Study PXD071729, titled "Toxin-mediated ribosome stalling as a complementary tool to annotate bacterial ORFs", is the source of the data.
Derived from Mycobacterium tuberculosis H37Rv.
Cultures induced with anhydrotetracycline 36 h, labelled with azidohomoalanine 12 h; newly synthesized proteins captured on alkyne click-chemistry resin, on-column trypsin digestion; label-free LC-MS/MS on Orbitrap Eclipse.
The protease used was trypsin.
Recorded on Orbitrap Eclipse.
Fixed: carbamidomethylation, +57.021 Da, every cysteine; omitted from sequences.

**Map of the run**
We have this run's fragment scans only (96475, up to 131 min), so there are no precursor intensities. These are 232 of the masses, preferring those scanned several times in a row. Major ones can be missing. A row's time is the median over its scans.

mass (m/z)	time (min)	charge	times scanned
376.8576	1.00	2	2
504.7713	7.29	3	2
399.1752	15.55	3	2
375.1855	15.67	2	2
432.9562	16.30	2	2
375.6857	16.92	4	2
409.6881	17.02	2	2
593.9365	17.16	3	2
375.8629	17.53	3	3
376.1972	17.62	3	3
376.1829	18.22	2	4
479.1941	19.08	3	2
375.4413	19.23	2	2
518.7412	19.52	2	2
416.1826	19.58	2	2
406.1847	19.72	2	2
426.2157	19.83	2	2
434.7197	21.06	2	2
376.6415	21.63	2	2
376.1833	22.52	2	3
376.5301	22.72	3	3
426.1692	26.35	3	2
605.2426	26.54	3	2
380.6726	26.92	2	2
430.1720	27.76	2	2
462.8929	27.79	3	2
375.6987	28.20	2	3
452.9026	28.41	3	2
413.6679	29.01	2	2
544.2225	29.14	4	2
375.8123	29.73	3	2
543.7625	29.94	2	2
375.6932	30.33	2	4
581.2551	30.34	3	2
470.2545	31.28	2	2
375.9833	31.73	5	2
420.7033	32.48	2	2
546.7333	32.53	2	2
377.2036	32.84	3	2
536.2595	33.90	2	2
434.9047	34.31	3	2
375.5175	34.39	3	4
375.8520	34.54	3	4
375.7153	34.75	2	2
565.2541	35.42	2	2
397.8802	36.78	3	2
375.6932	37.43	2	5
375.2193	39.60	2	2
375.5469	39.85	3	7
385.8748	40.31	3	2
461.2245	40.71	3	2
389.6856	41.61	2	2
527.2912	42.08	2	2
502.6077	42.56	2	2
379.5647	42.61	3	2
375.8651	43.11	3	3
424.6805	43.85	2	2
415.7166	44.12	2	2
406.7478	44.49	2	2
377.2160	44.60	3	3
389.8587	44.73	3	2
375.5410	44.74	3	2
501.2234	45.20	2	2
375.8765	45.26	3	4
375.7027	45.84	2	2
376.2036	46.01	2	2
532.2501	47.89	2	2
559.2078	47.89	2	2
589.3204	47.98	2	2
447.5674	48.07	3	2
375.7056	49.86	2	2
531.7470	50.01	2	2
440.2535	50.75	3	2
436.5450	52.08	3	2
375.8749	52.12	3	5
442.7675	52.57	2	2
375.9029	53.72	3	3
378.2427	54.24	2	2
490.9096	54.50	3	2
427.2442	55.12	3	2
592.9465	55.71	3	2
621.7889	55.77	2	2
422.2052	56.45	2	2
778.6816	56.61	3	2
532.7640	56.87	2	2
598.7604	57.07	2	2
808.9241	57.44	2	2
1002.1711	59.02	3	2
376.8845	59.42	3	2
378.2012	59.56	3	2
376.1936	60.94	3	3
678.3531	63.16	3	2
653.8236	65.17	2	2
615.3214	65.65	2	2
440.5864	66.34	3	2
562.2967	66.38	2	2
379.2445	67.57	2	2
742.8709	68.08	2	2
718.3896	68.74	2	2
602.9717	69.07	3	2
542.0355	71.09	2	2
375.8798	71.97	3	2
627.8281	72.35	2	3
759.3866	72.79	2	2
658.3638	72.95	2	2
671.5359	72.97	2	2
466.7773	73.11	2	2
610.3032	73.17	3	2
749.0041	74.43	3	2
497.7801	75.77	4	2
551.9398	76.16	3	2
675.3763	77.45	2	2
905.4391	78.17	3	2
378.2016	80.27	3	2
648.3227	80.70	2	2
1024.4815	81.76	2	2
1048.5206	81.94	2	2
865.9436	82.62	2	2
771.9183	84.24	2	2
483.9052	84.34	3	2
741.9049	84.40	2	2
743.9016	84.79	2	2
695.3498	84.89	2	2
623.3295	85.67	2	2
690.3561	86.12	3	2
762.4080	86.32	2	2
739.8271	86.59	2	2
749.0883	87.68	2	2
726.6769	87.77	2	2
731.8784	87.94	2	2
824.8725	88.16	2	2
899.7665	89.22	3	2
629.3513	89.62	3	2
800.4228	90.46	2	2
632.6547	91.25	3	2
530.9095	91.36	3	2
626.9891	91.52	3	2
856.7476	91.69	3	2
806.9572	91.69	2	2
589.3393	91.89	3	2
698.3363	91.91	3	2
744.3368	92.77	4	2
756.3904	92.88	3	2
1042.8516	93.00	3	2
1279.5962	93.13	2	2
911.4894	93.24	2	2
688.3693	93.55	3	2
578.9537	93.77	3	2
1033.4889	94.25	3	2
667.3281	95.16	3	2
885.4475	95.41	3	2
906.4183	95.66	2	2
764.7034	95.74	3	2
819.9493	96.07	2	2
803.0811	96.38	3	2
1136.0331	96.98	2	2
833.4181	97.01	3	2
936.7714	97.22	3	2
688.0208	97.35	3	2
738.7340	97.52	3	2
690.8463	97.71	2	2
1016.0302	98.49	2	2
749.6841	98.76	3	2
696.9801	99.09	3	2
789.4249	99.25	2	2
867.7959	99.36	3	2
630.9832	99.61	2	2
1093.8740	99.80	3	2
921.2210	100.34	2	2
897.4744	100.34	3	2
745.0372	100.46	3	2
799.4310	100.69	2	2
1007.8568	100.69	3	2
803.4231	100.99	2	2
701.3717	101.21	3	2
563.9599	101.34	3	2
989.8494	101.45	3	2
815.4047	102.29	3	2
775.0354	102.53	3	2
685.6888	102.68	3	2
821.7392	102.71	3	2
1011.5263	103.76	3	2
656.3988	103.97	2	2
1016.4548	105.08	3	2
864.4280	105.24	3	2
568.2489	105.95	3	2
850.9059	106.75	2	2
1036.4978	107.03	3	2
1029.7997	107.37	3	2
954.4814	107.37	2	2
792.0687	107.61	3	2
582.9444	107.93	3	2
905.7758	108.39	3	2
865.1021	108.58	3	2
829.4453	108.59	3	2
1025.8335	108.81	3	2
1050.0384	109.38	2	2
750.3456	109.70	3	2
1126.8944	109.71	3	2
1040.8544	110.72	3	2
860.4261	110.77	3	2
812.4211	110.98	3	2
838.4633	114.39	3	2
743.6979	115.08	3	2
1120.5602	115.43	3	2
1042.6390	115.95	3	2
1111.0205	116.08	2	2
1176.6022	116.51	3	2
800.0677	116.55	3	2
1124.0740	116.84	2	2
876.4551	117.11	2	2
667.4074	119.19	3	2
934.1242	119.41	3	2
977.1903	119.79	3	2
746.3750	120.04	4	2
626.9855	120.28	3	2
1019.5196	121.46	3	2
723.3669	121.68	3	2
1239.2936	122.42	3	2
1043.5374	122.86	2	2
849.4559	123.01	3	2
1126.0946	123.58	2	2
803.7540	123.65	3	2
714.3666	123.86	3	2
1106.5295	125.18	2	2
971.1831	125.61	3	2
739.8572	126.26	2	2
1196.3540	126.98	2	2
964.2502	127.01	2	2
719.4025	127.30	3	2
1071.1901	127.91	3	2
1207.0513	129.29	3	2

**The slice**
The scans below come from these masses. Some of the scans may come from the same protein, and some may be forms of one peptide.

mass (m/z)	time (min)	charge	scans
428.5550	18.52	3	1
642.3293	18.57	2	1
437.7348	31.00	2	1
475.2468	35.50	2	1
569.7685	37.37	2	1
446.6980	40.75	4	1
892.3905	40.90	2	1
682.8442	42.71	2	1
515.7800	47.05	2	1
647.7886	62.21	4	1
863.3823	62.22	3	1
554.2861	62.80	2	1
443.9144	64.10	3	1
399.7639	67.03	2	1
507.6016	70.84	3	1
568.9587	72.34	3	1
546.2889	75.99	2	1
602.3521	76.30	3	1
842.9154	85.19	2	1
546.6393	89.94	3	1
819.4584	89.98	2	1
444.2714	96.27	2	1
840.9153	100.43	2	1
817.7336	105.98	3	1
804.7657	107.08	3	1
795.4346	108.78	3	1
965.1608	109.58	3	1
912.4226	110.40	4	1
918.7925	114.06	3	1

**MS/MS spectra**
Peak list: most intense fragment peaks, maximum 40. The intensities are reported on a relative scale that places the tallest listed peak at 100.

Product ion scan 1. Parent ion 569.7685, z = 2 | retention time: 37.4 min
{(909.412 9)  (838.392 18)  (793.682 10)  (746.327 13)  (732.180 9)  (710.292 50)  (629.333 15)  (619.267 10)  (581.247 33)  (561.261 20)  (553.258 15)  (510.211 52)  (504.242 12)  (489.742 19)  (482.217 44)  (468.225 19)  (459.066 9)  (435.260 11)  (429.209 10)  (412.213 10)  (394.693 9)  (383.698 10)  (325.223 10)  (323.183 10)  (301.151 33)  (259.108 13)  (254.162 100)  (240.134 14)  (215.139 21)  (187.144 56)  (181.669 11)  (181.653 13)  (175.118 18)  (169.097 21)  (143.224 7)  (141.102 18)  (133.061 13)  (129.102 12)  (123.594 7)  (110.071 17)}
First choice: (-17.03)-QFGGHAEKPAN - 99%
From: Probable 6-phosphogluconate dehydrogenase,decarboxylating Gnd2 (gnd2, O06574)
Marked peaks: 510.211 (b5); 710.292 (b7); 482.217 (a5); 301.151 (y3); 581.247 (b6); 561.261 (p-17^2); 468.225 (b9^2); 838.392 (b8); 110.071 (imm(H)); 553.258 (a6); 629.333 (y6); 259.108 (b2); 133.061 (y1); 383.698 (y7^2); 412.213 (y8^2)

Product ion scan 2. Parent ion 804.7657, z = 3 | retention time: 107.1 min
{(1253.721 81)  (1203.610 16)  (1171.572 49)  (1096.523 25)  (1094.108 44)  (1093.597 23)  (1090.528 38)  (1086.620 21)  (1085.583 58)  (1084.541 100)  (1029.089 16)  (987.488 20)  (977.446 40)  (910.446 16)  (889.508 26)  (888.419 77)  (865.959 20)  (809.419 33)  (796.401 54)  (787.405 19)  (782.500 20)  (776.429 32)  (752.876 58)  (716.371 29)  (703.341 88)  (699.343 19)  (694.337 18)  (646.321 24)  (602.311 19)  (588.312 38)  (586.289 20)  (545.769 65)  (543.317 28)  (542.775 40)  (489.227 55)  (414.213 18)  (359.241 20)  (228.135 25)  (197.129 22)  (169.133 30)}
First choice: W(+31.99)TAIAAIDEGVPAPVLTTALQSR - 35%
From: Probable 6-phosphogluconate dehydrogenase,decarboxylating Gnd2 (gnd2, O06574), if the peptide is right
Marked peaks: 1253.721 (y12); 776.429 (y7); 543.317 (y10^2); 889.508 (y8); 646.321 (b6)

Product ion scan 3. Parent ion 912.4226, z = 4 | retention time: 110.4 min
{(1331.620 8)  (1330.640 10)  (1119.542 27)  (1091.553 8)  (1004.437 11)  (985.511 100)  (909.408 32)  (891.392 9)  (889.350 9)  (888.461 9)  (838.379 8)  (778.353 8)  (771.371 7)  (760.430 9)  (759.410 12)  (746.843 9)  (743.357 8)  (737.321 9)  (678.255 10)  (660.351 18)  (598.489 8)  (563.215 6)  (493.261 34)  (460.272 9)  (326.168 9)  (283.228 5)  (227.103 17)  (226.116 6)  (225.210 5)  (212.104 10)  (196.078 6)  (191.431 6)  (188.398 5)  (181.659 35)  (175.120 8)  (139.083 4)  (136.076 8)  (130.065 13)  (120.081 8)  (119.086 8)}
First choice: VQHGDAETAPLPNPECYQYDFDIPEVAEVWR as its M+1 isotope - 90%
From: Probable 6-phosphogluconate dehydrogenase,decarboxylating Gnd2 (gnd2, O06574)
Marked peaks: 985.511 (y8); 493.261 (y8^2); 909.408 (b9); 1119.542 (b11); 660.351 (y5); 227.103 (int. PE); 759.410 (y6); 1004.437 (b18^2); 212.104 (int. PN); 1330.640 (b13); 678.255 (int. PECYQ); 737.321 (b7); 888.461 (y7); 460.272 (y3); 891.392 (b9-18); 136.076 (imm(Y)); 175.120 (y1); 1091.553 (a11); 120.081 (imm(F)); 838.379 (b8)

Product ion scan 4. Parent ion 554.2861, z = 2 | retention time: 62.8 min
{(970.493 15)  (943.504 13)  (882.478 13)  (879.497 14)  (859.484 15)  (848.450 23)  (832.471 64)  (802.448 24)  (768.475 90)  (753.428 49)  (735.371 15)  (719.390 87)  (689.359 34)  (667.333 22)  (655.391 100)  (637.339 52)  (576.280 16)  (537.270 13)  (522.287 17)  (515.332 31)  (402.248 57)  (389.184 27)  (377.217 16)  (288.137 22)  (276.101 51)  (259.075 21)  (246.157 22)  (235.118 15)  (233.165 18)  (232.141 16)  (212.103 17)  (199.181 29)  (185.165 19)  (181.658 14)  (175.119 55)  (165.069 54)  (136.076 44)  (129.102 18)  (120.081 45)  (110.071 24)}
First choice: M(+15.99)QLGM(+15.99)IGLGR - 99%
From: Probable 6-phosphogluconate dehydrogenase,decarboxylating Gnd2 (gnd2, O06574)
Marked peaks: 655.391 (y7-64); 768.475 (y8-64); 719.390 (y7); 832.471 (y8); 402.248 (y4); 175.119 (y1); 276.101 (b2); 515.332 (y5); 389.184 (b3); 259.075 (b2-17); 522.287 (p-64^2); 212.103 (b2-64); 232.141 (y2); 943.504 (y9-17)

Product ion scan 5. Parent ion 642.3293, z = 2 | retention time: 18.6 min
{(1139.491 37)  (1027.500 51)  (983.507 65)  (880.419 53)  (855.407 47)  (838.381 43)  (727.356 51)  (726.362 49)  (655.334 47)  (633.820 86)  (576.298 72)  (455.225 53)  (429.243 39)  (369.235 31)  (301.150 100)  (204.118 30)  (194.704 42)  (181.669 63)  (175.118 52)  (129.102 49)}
Relative to scan 1, the neutral mass is about 145.12 Da heavier. The peaks in common include that scan's y3. Shifted by that mass: that scan's b5 to 655.334 (b6 here), b6 to 726.362 (b7 here), b7 to 855.407 (b8 here), b8 to 983.507 (b9 here).
First choice: KQFGGHAEKPAN - 99%
From: Probable 6-phosphogluconate dehydrogenase,decarboxylating Gnd2 (gnd2, O06574)
Marked peaks: 301.150 (y3); 633.820 (p-17^2); 576.298 (b11^2); 983.507 (b9); 880.419 (y9); 1027.500 (y10); 726.362 (b7); 855.407 (b8); 655.334 (b6); 838.381 (b8-17); 429.243 (y4)

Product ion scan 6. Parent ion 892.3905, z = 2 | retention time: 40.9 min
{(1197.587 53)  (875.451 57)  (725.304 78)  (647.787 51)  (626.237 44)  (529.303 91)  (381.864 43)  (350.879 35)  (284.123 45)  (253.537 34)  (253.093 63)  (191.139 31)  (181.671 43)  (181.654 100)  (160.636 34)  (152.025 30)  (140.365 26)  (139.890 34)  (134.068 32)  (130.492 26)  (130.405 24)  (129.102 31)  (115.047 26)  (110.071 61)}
First choice: GGHDCVVYDHDPDAVK - 60%
From: Probable 6-phosphogluconate dehydrogenase,decarboxylating Gnd2 (gnd2, O06574), if the peptide is right
Marked peaks: 529.303 (y5); 725.304 (b7); 110.071 (imm(H)); 284.123 (int. PDA); 626.237 (b6); 129.102 (y1-18)

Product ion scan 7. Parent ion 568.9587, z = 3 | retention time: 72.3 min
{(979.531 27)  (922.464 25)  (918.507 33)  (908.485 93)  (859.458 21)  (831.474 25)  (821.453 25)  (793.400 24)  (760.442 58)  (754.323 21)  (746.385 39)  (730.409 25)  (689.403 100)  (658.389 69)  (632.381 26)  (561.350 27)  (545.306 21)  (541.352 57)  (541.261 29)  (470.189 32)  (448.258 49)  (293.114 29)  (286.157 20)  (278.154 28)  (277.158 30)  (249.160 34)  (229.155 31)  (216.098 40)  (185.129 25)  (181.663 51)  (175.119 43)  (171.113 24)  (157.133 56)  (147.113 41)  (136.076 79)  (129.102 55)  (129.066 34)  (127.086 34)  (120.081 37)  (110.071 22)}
First choice: TNFGHTQSAAGALGLMK as its M+1 isotope - 99%
From: Mycocerosic acid synthase-like polyketide synthase (pks5, O53901)
Marked peaks: 689.403 (y7); 760.442 (y8); 129.102 (y1-18); 448.258 (y4); 147.113 (y1); 216.098 (b2); 120.081 (imm(F)); 918.507 (y10); 278.154 (y2); 561.350 (y5); 632.381 (y6); 831.474 (y9); 793.400 (y16-17^2); 110.071 (imm(H))

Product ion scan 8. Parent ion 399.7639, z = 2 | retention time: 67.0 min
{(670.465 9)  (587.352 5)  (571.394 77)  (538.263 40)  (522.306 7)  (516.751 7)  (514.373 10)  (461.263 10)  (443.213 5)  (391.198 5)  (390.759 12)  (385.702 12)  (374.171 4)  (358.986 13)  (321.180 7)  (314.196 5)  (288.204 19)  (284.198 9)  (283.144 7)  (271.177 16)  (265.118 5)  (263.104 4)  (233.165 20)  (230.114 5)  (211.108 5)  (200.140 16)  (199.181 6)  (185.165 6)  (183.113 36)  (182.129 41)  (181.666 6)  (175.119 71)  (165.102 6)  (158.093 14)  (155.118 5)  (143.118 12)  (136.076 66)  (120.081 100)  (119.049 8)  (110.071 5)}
First choice: QVGLILR - 99%
From: Mycocerosic acid synthase-like polyketide synthase (pks5, O53901)
Marked peaks: 571.394 (y5); 175.119 (y1); 288.204 (y2); 200.140 (a2); 271.177 (y2-17); 158.093 (y1-17); 390.759 (p-18^2); 514.373 (y4); 670.465 (y6); 284.198 (int. GLI); 211.108 (b2-17)

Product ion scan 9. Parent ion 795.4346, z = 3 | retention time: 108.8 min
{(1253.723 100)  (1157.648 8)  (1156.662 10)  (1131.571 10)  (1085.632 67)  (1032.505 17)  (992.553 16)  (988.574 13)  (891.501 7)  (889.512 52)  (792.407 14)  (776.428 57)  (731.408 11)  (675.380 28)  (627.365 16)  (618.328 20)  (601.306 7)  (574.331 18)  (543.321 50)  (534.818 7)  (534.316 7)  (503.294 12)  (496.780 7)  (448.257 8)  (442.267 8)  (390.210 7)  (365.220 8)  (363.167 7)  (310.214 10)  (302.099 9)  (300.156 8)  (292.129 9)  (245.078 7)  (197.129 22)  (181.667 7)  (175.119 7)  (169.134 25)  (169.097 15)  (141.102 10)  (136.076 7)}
First choice: W(+3.99)TAIAAIDEGVPAPVLTTALQSR - 85%
From: Probable 6-phosphogluconate dehydrogenase,decarboxylating Gnd2 (gnd2, O06574)
Marked peaks: 1253.723 (y12); 1085.632 (y10); 776.428 (y7); 889.512 (y8); 543.321 (y10^2); 675.380 (y6); 169.134 (int. VP-28); 197.129 (int. VP); 618.328 (b6); 574.331 (y5); 1032.505 (b10); 627.365 (y12^2); 169.097 (int. PA); 988.574 (y9); 503.294 (y4); 731.408 (b7); 141.102 (int. PA-28); 1156.662 (y11); 1131.571 (b11); 310.214 (int. PVL); 302.099 (int. DEG); 292.129 (b2); 300.156 (int. AID); 365.220 (int. VPAP); 390.210 (y3); 534.818 (y10-18^2 13C); 245.078 (int. DE); 175.119 (y1); 534.316 (y10-18^2); 363.167 (b3)

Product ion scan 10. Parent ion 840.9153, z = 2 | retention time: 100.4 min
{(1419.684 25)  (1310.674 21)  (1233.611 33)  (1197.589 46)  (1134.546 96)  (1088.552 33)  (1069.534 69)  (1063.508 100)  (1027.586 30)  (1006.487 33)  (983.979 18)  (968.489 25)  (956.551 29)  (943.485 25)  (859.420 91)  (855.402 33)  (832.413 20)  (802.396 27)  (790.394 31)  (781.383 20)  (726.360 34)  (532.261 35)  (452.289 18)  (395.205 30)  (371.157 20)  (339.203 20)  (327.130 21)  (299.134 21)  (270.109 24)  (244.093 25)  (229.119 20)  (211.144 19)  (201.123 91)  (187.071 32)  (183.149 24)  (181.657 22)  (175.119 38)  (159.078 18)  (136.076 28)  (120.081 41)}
First choice: TPGDLQTLEFAAFDR - 99%
From: Mycocerosic acid synthase-like polyketide synthase (pks5, O53901)
Marked peaks: 1069.534 (y9); 1197.589 (y10); 120.081 (imm(F)); 175.119 (y1); 726.360 (y6); 855.402 (y7); 790.394 (y14^2); 968.489 (y8); 270.109 (int. PGD); 1310.674 (y11); 371.157 (b4); 781.383 (y14-18^2); 832.413 (p-17^2)
Another precursor seems to contribute: ADGTPLAGLYAAGEVAGFGGGGVHGYR (3+, m/z 840.75): 187.071 (b2); 244.093 (b3); 395.205 (y3); 532.261 (y4); 802.396 (y8); 859.420 (y9); 1006.487 (y10); 1063.508 (y11); 1134.546 (y12); 1233.611 (y13); 1419.684 (y15)

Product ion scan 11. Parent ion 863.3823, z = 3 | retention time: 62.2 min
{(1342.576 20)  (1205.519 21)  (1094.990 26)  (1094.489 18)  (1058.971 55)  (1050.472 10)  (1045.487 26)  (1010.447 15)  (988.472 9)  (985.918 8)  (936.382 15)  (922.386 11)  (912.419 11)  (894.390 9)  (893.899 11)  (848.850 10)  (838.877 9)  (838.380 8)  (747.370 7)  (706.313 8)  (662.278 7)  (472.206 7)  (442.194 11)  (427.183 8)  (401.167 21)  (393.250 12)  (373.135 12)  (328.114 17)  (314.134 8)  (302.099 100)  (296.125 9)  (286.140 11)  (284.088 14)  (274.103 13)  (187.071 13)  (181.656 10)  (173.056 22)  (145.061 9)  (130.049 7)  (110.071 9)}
First choice: DGEVAPSEQGYLHCGPCGSGHFVK - 90%
From: Probable 6-phosphogluconate dehydrogenase,decarboxylating Gnd2 (gnd2, O06574)
Marked peaks: 302.099 (b3); 1058.971 (y19^2); 1094.990 (y20^2 13C); 1045.487 (y10); 173.056 (b2); 1205.519 (y11); 401.167 (b4); 1342.576 (y12); 1094.489 (y20^2); 1010.447 (y18^2); 284.088 (b3-18); 187.071 (int. GE); 274.103 (a3); 393.250 (y3); 286.140 (int. GEV); 442.194 (int. PSEQ); 893.899 (y16-17^2); 988.472 (y9); 296.125 (int. PSE-18); 110.071 (imm(H)); 838.877 (y15^2 13C); 145.061 (a2); 314.134 (int. PSE); 838.380 (y15^2); 662.278 (int. PSEQGY); 472.206 (b5)

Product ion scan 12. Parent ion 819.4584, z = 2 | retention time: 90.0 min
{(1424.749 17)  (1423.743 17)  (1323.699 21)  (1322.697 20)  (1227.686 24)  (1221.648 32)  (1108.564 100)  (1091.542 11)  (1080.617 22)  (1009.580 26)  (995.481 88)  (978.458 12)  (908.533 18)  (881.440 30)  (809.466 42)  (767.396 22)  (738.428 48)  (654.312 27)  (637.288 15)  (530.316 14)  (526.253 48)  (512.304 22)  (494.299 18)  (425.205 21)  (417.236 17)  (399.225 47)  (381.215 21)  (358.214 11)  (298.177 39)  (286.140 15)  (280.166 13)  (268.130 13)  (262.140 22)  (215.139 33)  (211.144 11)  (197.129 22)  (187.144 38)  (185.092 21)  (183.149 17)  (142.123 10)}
First choice: AEPIFATVAPGVAAAPR - 90%
From: Probable 6-phosphogluconate dehydrogenase,decarboxylating Gnd2 (gnd2, O06574)
Marked peaks: 738.428 (y8); 809.466 (y9); 1009.580 (y11); 1227.686 (y13); 1080.617 (y12); 908.533 (y10)
Another precursor seems to contribute: ITTTLLNNLQTYDK (2+, m/z 819.44): 215.139 (b2); 262.140 (y2); 417.236 (b4); 425.205 (y3); 526.253 (y4); 530.316 (b5); 654.312 (y5); 767.396 (y6); 881.440 (y7); 995.481 (y8); 1108.564 (y9); 1221.648 (y10); 1322.697 (y11); 1423.743 (y12)

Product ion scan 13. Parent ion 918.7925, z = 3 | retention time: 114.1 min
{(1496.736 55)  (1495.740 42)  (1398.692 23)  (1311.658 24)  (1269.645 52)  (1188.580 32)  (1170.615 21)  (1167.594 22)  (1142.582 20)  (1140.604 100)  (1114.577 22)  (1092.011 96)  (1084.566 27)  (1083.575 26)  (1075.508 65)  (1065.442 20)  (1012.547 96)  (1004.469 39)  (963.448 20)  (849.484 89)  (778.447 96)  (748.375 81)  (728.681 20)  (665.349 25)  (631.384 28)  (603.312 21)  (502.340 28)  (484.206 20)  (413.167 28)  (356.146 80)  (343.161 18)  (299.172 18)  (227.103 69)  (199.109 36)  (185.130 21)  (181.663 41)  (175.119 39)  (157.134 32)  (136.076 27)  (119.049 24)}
First choice: AIAFAEQTGDAIAPEEGAYAFETLLR - 99%
From: Mycocerosic acid synthase-like polyketide synthase (pks5, O53901)
Marked peaks: 1140.604 (y10); 1012.547 (y8); 778.447 (y6); 849.484 (y7); 748.375 (y13^2); 356.146 (int. PEE); 227.103 (int. PE); 1075.508 (b11); 1496.736 (y13 13C); 1269.645 (y11); 1495.740 (y13); 1004.469 (b10); 175.119 (y1); 199.109 (int. PE-28); 1188.580 (b12); 157.134 (a2); 502.340 (y4); 631.384 (y5); 413.167 (int. PEEG); 136.076 (imm(Y)); 1083.575 (y9); 1398.692 (y12); 185.130 (b2); 603.312 (b6); 484.206 (int. PEEGA)

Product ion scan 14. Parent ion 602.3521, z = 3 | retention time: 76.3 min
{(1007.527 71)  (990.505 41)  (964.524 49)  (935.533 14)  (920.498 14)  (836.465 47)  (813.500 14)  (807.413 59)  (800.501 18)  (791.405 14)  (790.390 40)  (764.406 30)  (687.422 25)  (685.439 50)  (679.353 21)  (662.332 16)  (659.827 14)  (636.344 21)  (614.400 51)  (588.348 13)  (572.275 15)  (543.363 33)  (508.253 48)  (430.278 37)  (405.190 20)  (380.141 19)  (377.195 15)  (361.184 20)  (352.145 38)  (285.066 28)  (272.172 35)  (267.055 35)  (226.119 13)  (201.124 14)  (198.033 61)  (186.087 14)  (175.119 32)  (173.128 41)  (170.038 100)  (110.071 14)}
First choice: VLIHSATGGVGQAAIAIAR - 90%
From: Mycocerosic acid synthase-like polyketide synthase (pks5, O53901)
Marked peaks: 614.400 (y6); 685.439 (y7); 836.465 (b9); 430.278 (y4); 543.363 (y5); 175.119 (y1); 935.533 (b10); 110.071 (imm(H)); 813.500 (y8)

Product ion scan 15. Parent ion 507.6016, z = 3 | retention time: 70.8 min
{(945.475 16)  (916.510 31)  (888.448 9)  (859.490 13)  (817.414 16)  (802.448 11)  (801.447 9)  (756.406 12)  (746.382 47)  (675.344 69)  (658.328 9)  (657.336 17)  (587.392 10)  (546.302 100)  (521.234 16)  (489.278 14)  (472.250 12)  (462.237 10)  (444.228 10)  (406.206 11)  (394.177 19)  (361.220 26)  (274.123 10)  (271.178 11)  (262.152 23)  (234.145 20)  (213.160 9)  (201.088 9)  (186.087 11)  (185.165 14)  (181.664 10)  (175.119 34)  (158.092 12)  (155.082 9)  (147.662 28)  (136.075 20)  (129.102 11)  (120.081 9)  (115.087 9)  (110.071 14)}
First choice: unknown

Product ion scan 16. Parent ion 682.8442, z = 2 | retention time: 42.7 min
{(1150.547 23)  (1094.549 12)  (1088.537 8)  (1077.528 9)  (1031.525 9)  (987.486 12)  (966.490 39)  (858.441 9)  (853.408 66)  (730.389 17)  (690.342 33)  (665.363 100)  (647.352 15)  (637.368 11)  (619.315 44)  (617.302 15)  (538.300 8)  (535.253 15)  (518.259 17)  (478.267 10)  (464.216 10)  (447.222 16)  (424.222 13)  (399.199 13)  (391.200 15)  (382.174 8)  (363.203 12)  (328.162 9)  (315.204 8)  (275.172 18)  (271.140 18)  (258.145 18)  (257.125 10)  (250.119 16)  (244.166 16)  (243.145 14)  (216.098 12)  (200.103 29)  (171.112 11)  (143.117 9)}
First choice: AAGAQIYATAGNEK - 99%
From: Mycocerosic acid synthase-like polyketide synthase (pks5, O53901)
Marked peaks: 853.408 (y8); 966.490 (y9); 690.342 (y7); 200.103 (b3); 271.140 (b4); 258.145 (y2-18); 518.259 (y5); 447.222 (y4); 243.145 (a4); 399.199 (b5); 1094.549 (y10); 257.125 (int. GAQ); 1077.528 (y10-17); 328.162 (int. AGAQ); 382.174 (b5-17)

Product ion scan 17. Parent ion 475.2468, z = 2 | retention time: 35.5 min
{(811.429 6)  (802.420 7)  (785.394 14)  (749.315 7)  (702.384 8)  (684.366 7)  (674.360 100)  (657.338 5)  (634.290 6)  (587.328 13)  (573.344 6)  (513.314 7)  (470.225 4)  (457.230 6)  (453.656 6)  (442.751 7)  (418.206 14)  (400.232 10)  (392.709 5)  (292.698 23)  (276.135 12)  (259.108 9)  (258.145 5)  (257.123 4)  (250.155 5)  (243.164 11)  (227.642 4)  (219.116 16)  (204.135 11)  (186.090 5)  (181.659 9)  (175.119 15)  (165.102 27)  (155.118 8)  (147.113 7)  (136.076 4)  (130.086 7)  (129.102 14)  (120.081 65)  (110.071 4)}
First choice: FQSLGQNR - 85%
From: Mycocerosic acid synthase-like polyketide synthase (pks5, O53901)
Marked peaks: 674.360 (y6); 120.081 (imm(F)); 175.119 (y1); 785.394 (y7-17); 587.328 (y5); 276.135 (b2); 259.108 (b2-17); 802.420 (y7); 392.709 (y7-18^2); 657.338 (y6-17); 258.145 (int. SLG)

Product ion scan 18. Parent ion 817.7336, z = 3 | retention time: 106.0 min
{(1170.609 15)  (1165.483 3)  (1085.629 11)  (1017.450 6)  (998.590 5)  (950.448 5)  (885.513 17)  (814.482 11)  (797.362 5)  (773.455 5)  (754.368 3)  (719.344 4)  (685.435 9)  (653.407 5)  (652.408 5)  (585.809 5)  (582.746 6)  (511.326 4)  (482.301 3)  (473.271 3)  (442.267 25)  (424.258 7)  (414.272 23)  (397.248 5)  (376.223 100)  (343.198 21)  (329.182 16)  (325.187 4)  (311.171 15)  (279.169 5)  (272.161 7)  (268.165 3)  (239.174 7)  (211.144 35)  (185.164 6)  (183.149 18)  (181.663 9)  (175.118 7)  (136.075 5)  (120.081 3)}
First choice: M(+15.99)VHNGIEYGM(+15.99)MASLAEGLNILR - 80%; or M(+15.99)VHNGIEYGMM(+15.99)ASLAEGLNILR - 10%
From: Probable 6-phosphogluconate dehydrogenase,decarboxylating Gnd2 (gnd2, O06574)
Marked peaks under the best match: 885.513 (y8); 1085.629 (y10); 814.482 (y7); 685.435 (y6); 175.118 (y1); 582.746 (b10^2); 1017.450 (b9); 998.590 (y9); 136.075 (imm(Y)); 797.362 (b7)

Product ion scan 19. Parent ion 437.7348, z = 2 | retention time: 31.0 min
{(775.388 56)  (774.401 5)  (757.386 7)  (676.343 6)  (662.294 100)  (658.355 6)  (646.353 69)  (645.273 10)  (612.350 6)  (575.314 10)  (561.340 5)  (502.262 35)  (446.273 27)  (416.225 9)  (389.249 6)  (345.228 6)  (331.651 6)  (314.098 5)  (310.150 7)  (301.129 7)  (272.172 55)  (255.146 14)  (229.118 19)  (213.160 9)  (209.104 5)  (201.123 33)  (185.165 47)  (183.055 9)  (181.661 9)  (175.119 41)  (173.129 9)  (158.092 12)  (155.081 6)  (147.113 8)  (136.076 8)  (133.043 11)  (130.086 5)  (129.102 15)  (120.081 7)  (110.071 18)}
First choice: VEAETGIR - 99%
From: Mycocerosic acid synthase-like polyketide synthase (pks5, O53901)
Marked peaks: 646.353 (y6); 775.388 (y7); 175.119 (y1); 201.123 (a2); 446.273 (y4); 229.118 (b2); 158.092 (y1-17); 575.314 (y5); 757.386 (y7-18); 345.228 (y3)

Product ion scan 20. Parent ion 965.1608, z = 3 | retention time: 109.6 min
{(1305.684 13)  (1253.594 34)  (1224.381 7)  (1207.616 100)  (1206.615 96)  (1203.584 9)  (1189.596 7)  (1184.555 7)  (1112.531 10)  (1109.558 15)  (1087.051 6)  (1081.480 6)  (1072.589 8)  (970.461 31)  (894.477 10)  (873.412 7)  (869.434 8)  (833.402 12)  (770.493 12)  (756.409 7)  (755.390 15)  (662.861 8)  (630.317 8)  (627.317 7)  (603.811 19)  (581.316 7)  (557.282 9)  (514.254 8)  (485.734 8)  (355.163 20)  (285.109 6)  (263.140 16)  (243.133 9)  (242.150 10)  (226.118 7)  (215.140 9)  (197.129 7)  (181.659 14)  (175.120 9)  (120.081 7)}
First choice: LAAIETNLFVPQEITPWPGADQETPR - 60%
From: Mycocerosic acid synthase-like polyketide synthase (pks5, O53901), if the peptide is right
Marked peaks: 1253.594 (y11); 970.461 (y9); 175.120 (y1); 630.317 (y5); 485.734 (y9^2); 873.412 (y8); 1189.596 (y21-18^2); 120.081 (imm(F))
Another precursor seems to contribute: ELISDFQPSISEIQVPGSASNLLEYR (3+, m/z 964.83): 243.133 (b2); 833.402 (b7); 1109.558 (y10); 1206.615 (y11); 1305.684 (y12)

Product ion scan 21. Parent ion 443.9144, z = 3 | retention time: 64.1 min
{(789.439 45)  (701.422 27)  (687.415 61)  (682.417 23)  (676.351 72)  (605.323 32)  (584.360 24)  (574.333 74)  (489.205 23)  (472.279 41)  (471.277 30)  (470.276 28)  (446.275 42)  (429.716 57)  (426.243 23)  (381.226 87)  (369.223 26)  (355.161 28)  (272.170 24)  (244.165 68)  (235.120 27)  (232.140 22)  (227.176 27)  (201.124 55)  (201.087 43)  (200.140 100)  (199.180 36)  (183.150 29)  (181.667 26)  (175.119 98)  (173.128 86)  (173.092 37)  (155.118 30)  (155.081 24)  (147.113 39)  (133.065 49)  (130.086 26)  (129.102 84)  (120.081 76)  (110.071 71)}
First choice: NIAELLASHPHK - 90%
From: Mycocerosic acid synthase-like polyketide synthase (pks5, O53901)
Marked peaks: 200.140 (a2); 381.226 (y3); 129.102 (y1-18); 676.351 (y6); 110.071 (imm(H)); 789.439 (y7); 147.113 (y1); 605.323 (y5); 130.086 (y1-17)

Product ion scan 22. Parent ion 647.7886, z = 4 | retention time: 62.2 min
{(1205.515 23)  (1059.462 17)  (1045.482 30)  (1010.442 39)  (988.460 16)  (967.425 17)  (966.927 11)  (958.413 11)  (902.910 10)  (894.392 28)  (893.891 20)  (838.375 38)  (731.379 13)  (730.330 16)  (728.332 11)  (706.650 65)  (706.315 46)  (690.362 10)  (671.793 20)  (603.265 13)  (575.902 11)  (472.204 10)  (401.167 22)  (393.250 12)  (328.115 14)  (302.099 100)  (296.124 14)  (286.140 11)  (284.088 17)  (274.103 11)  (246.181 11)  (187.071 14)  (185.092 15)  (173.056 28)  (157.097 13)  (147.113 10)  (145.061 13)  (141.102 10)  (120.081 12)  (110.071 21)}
The same neutral mass as scan 11, at another charge and at about the same time. Shared peaks include that scan's b4, b5, y3, y9, y10, y11, y15^2 and y18^2.
First choice: DGEVAPSEQGYLHCGPCGSGHFVK - 99%
From: Probable 6-phosphogluconate dehydrogenase,decarboxylating Gnd2 (gnd2, O06574)
Marked peaks: 302.099 (b3); 706.650 (y19^3 13C); 706.315 (y19^3); 1010.442 (y18^2); 838.375 (y15^2); 1045.482 (y10); 894.392 (y16-17^2 13C); 173.056 (b2); 1205.515 (y11); 401.167 (b4); 110.071 (imm(H)); 893.891 (y16-17^2); 671.793 (y12^2); 967.425 (y17^2 13C); 284.088 (b3-18); 988.460 (y9); 185.092 (int. PS); 187.071 (int. GE); 731.379 (y7); 145.061 (a2); 603.265 (y11^2); 157.097 (int. PS-28); 393.250 (y3); 120.081 (imm(F)); 274.103 (a3); 958.413 (y17-17^2); 966.927 (y17^2); 286.140 (int. GEV); 728.332 (y13^2); 246.181 (y2); 472.204 (b5); 147.113 (y1)

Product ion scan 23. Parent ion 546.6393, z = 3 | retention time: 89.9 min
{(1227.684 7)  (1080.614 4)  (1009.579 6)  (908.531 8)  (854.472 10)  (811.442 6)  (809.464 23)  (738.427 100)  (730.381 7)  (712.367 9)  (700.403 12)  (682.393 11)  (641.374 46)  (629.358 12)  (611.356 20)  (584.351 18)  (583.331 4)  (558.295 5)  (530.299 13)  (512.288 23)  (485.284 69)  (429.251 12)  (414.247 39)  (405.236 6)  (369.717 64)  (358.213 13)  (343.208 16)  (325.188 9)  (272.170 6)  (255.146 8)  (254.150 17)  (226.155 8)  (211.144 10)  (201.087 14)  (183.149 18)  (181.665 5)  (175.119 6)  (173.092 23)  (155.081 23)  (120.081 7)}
The same neutral mass as scan 12, in a different charge state and at about the same time. Recurring here: that scan's y8, y9, y10, y11, y12 and y13.
First choice: AEPIFATVAPGVAAAPR - 99%
From: Probable 6-phosphogluconate dehydrogenase,decarboxylating Gnd2 (gnd2, O06574)
Marked peaks: 738.427 (y8); 485.284 (y5); 369.717 (y8^2); 641.374 (y7); 414.247 (y4); 809.464 (y9); 173.092 (a2); 155.081 (int. PG); 584.351 (y6); 183.149 (int. PI-28); 254.150 (int. PGV); 343.208 (y3); 201.087 (b2); 530.299 (a5); 358.213 (int. PIF); 429.251 (int. PIFA); 211.144 (int. PI); 712.367 (b7-18); 325.188 (int. VAPG); 255.146 (y2-17); 908.531 (y10); 120.081 (imm(F)); 730.381 (b7); 1227.684 (y13); 811.442 (b8-18); 272.170 (y2); 175.119 (y1); 405.236 (y9^2); 1009.579 (y11); 558.295 (b5); 1080.614 (y12)

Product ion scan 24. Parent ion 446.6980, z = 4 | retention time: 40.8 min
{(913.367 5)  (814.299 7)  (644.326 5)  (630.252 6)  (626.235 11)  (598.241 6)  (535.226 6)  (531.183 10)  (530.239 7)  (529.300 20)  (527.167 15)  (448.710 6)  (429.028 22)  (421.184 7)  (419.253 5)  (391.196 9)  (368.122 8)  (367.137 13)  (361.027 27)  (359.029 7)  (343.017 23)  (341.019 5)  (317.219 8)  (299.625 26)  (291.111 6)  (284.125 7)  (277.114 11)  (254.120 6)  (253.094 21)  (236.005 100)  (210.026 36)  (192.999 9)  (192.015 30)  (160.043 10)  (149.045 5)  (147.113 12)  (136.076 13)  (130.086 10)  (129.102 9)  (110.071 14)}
First choice: GGHDCVVYDHDPDAVK - 99%
From: Probable 6-phosphogluconate dehydrogenase,decarboxylating Gnd2 (gnd2, O06574)
Marked peaks: 529.300 (y5); 527.167 (b5); 110.071 (imm(H)); 367.137 (b4); 136.076 (imm(Y)); 147.113 (y1); 626.235 (b6); 130.086 (y1-17); 531.183 (int. YDHD); 129.102 (y1-18); 391.196 (y7^2); 317.219 (y3); 368.122 (int. DHD); 284.125 (int. PDA); 530.239 (y9^2); 448.710 (y8^2); 598.241 (a6); 644.326 (y6)

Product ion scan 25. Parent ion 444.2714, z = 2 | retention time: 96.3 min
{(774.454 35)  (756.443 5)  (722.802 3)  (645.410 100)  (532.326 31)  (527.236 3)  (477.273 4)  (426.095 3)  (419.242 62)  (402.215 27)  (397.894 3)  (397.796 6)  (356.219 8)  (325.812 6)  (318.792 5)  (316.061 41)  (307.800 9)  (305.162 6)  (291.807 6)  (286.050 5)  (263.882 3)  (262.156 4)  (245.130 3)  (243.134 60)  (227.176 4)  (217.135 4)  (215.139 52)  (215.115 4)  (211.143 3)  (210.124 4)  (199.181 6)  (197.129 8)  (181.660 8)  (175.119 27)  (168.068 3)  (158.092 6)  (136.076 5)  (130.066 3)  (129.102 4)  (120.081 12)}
First choice: LELLPFR - 98%
From: Mycocerosic acid synthase-like polyketide synthase (pks5, O53901)
Marked peaks: 645.410 (y5); 419.242 (y3); 243.134 (b2); 215.139 (a2); 774.454 (y6); 532.326 (y4); 402.215 (y3-17); 175.119 (y1); 120.081 (imm(F)); 356.219 (b3); 199.181 (int. LL-28); 158.092 (y1-17); 305.162 (y2-17); 756.443 (y6-18); 217.135 (int. PF-28); 227.176 (int. LL); 245.130 (int. PF); 211.143 (int. LP)

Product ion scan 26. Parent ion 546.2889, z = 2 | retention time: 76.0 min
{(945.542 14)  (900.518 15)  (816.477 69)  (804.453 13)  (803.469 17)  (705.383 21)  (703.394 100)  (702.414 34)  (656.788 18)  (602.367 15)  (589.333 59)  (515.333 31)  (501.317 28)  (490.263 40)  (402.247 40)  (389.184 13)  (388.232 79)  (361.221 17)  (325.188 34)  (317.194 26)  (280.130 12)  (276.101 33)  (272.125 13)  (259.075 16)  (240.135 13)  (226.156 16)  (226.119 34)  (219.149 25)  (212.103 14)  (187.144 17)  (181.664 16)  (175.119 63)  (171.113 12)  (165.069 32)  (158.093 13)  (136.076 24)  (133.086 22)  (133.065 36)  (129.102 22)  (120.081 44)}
Compared with scan 4, the neutral mass is about 15.99 Da lighter. The peaks in common include scan 4's b2, b3, y1, y4 and y5. Shifted by that mass: scan 4's y7 to 703.394, y8 to 816.477.
First choice: M(+15.99)QLGMIGLGR - 99%
From: Probable 6-phosphogluconate dehydrogenase,decarboxylating Gnd2 (gnd2, O06574)
Marked peaks: 703.394 (y7); 816.477 (y8); 175.119 (y1); 402.247 (y4); 325.188 (b3-64); 276.101 (b2); 515.333 (y5); 259.075 (b2-17); 212.103 (b2-64); 158.093 (y1-17); 389.184 (b3)

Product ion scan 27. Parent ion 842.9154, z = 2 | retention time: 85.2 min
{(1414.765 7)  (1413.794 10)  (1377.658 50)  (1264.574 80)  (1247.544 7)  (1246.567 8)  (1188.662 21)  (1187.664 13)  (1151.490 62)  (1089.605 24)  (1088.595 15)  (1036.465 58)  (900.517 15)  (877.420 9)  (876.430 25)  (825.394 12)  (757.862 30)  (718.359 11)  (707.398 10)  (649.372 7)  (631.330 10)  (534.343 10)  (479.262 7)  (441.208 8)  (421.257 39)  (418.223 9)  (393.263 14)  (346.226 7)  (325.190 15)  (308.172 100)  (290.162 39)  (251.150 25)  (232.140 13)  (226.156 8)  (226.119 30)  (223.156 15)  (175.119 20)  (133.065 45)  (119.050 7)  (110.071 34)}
First choice: GIHLLDCGTSGGVWGR - 99%
From: Probable 6-phosphogluconate dehydrogenase,decarboxylating Gnd2 (gnd2, O06574)
Marked peaks: 308.172 (b3); 1264.574 (y12); 1151.490 (y11); 1036.465 (y10); 1377.658 (y13); 290.162 (b3-18); 421.257 (b4); 110.071 (imm(H)); 757.862 (y14^2); 876.430 (y9); 251.150 (int. IH); 175.119 (y1); 223.156 (int. IH-28); 393.263 (a4); 232.140 (y2); 718.359 (y7); 631.330 (y6); 534.343 (b5); 418.223 (y3); 1246.567 (y12-18); 649.372 (b6); 479.262 (int. HLLD); 1247.544 (y12-17)

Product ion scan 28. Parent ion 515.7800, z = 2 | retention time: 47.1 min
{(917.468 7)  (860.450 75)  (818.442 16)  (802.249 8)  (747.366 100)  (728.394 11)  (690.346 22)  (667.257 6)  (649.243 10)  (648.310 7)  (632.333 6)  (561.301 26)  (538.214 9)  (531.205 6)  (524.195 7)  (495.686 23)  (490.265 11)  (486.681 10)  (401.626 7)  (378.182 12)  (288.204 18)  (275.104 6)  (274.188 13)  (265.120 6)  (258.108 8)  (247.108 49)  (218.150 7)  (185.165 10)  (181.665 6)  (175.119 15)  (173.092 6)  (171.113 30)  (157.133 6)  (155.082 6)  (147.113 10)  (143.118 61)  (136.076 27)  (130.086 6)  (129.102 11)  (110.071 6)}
First choice: AVLGEASEVR - 99%
From: Mycocerosic acid synthase-like polyketide synthase (pks5, O53901)
Marked peaks: 747.366 (y7); 860.450 (y8); 143.118 (a2); 171.113 (b2); 561.301 (y5); 690.346 (y6); 175.119 (y1); 274.188 (y2); 490.265 (y4); 258.108 (int. GEA)

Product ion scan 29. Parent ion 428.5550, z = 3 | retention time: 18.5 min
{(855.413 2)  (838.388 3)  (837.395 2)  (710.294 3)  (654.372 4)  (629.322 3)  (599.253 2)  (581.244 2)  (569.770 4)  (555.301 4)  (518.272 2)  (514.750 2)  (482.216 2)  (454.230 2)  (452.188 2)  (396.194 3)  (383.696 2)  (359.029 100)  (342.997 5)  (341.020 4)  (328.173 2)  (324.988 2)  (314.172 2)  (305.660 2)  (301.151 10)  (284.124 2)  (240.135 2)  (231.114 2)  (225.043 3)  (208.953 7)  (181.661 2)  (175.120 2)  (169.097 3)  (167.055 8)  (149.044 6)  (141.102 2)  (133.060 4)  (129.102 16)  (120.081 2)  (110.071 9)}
Relative to scan 1, this peptide measures about 145.12 Da heavier. Shared peaks include scan 1's y1, y3, y6 and y7^2. Moved by the same mass: that scan's b7 to 855.413 (b8 here).
First choice: KQFGGHAEKPAN - 90%
From: Probable 6-phosphogluconate dehydrogenase,decarboxylating Gnd2 (gnd2, O06574)
Marked peaks: 301.151 (y3); 110.071 (imm(H)); 133.060 (y1); 569.770 (y11-17^2); 629.322 (y6); 838.388 (b8-17); 383.696 (y7^2); 284.124 (y3-17); 240.135 (b2-17); 120.081 (b2-18^2); 518.272 (b5); 837.395 (b8-18); 328.173 (b6^2); 855.413 (b8)

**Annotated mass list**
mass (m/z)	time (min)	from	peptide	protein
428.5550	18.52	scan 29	KQFGGHAEKPAN	gnd2
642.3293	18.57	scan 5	KQFGGHAEKPAN	gnd2
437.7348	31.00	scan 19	VEAETGIR	pks5
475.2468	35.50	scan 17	FQSLGQNR	pks5
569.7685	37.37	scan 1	(-17.03)-QFGGHAEKPAN	gnd2
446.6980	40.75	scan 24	GGHDCVVYDHDPDAVK	gnd2
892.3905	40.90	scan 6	GGHDCVVYDHDPDAVK (uncertain)	gnd2, if the peptide is right
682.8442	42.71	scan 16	AAGAQIYATAGNEK	pks5
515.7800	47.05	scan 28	AVLGEASEVR	pks5
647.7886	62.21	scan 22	DGEVAPSEQGYLHCGPCGSGHFVK	gnd2
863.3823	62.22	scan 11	DGEVAPSEQGYLHCGPCGSGHFVK	gnd2
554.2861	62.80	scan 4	M(+15.99)QLGM(+15.99)IGLGR	gnd2
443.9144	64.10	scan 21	NIAELLASHPHK	pks5
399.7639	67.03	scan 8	QVGLILR	pks5
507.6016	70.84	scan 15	unlabelled	-
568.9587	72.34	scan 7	TNFGHTQSAAGALGLMK as its M+1 isotope	pks5
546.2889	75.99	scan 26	M(+15.99)QLGMIGLGR	gnd2
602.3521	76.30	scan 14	VLIHSATGGVGQAAIAIAR	pks5
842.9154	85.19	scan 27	GIHLLDCGTSGGVWGR	gnd2
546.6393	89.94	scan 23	AEPIFATVAPGVAAAPR	gnd2
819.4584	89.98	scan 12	AEPIFATVAPGVAAAPR	gnd2
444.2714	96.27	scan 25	LELLPFR	pks5
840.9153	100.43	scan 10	TPGDLQTLEFAAFDR	pks5
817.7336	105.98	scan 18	M(+15.99)VHNGIEYGM(+15.99)MASLAEGLNILR (site uncertain)	gnd2
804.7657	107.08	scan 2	W(+31.99)TAIAAIDEGVPAPVLTTALQSR (only a guess)	gnd2, if the peptide is right
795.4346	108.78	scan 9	W(+3.99)TAIAAIDEGVPAPVLTTALQSR	gnd2
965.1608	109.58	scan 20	LAAIETNLFVPQEITPWPGADQETPR (uncertain)	pks5, if the peptide is right
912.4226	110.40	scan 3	VQHGDAETAPLPNPECYQYDFDIPEVAEVWR as its M+1 isotope	gnd2
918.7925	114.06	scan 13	AIAFAEQTGDAIAPEEGAYAFETLLR	pks5

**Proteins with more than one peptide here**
- Scans 1, 3, 4, 5, 9, 11, 12, 18, 22, 23, 24, 26, 27 and 29: 10 peptides of Probable 6-phosphogluconate dehydrogenase,decarboxylating Gnd2 (gnd2, O06574). These scans cover residues 1-10, 22-37, 113-128, 146-162, 167-212, 220-250, 288-310 and 329-340 of its 340 residues. Scans 2 and 6 may belong here too.
- Scans 7, 8, 10, 13, 14, 16, 17, 19, 21, 25 and 28: 11 peptides of Mycocerosic acid synthase-like polyketide synthase (pks5, O53901). These scans cover residues 352-368, 961-970, 1035-1046, 1427-1441, 1562-1594, 1667-1673, 1947-1972, 2002-2009, 2038-2044 and 2070-2077 of its 2108 residues. Scan 20 may belong here too.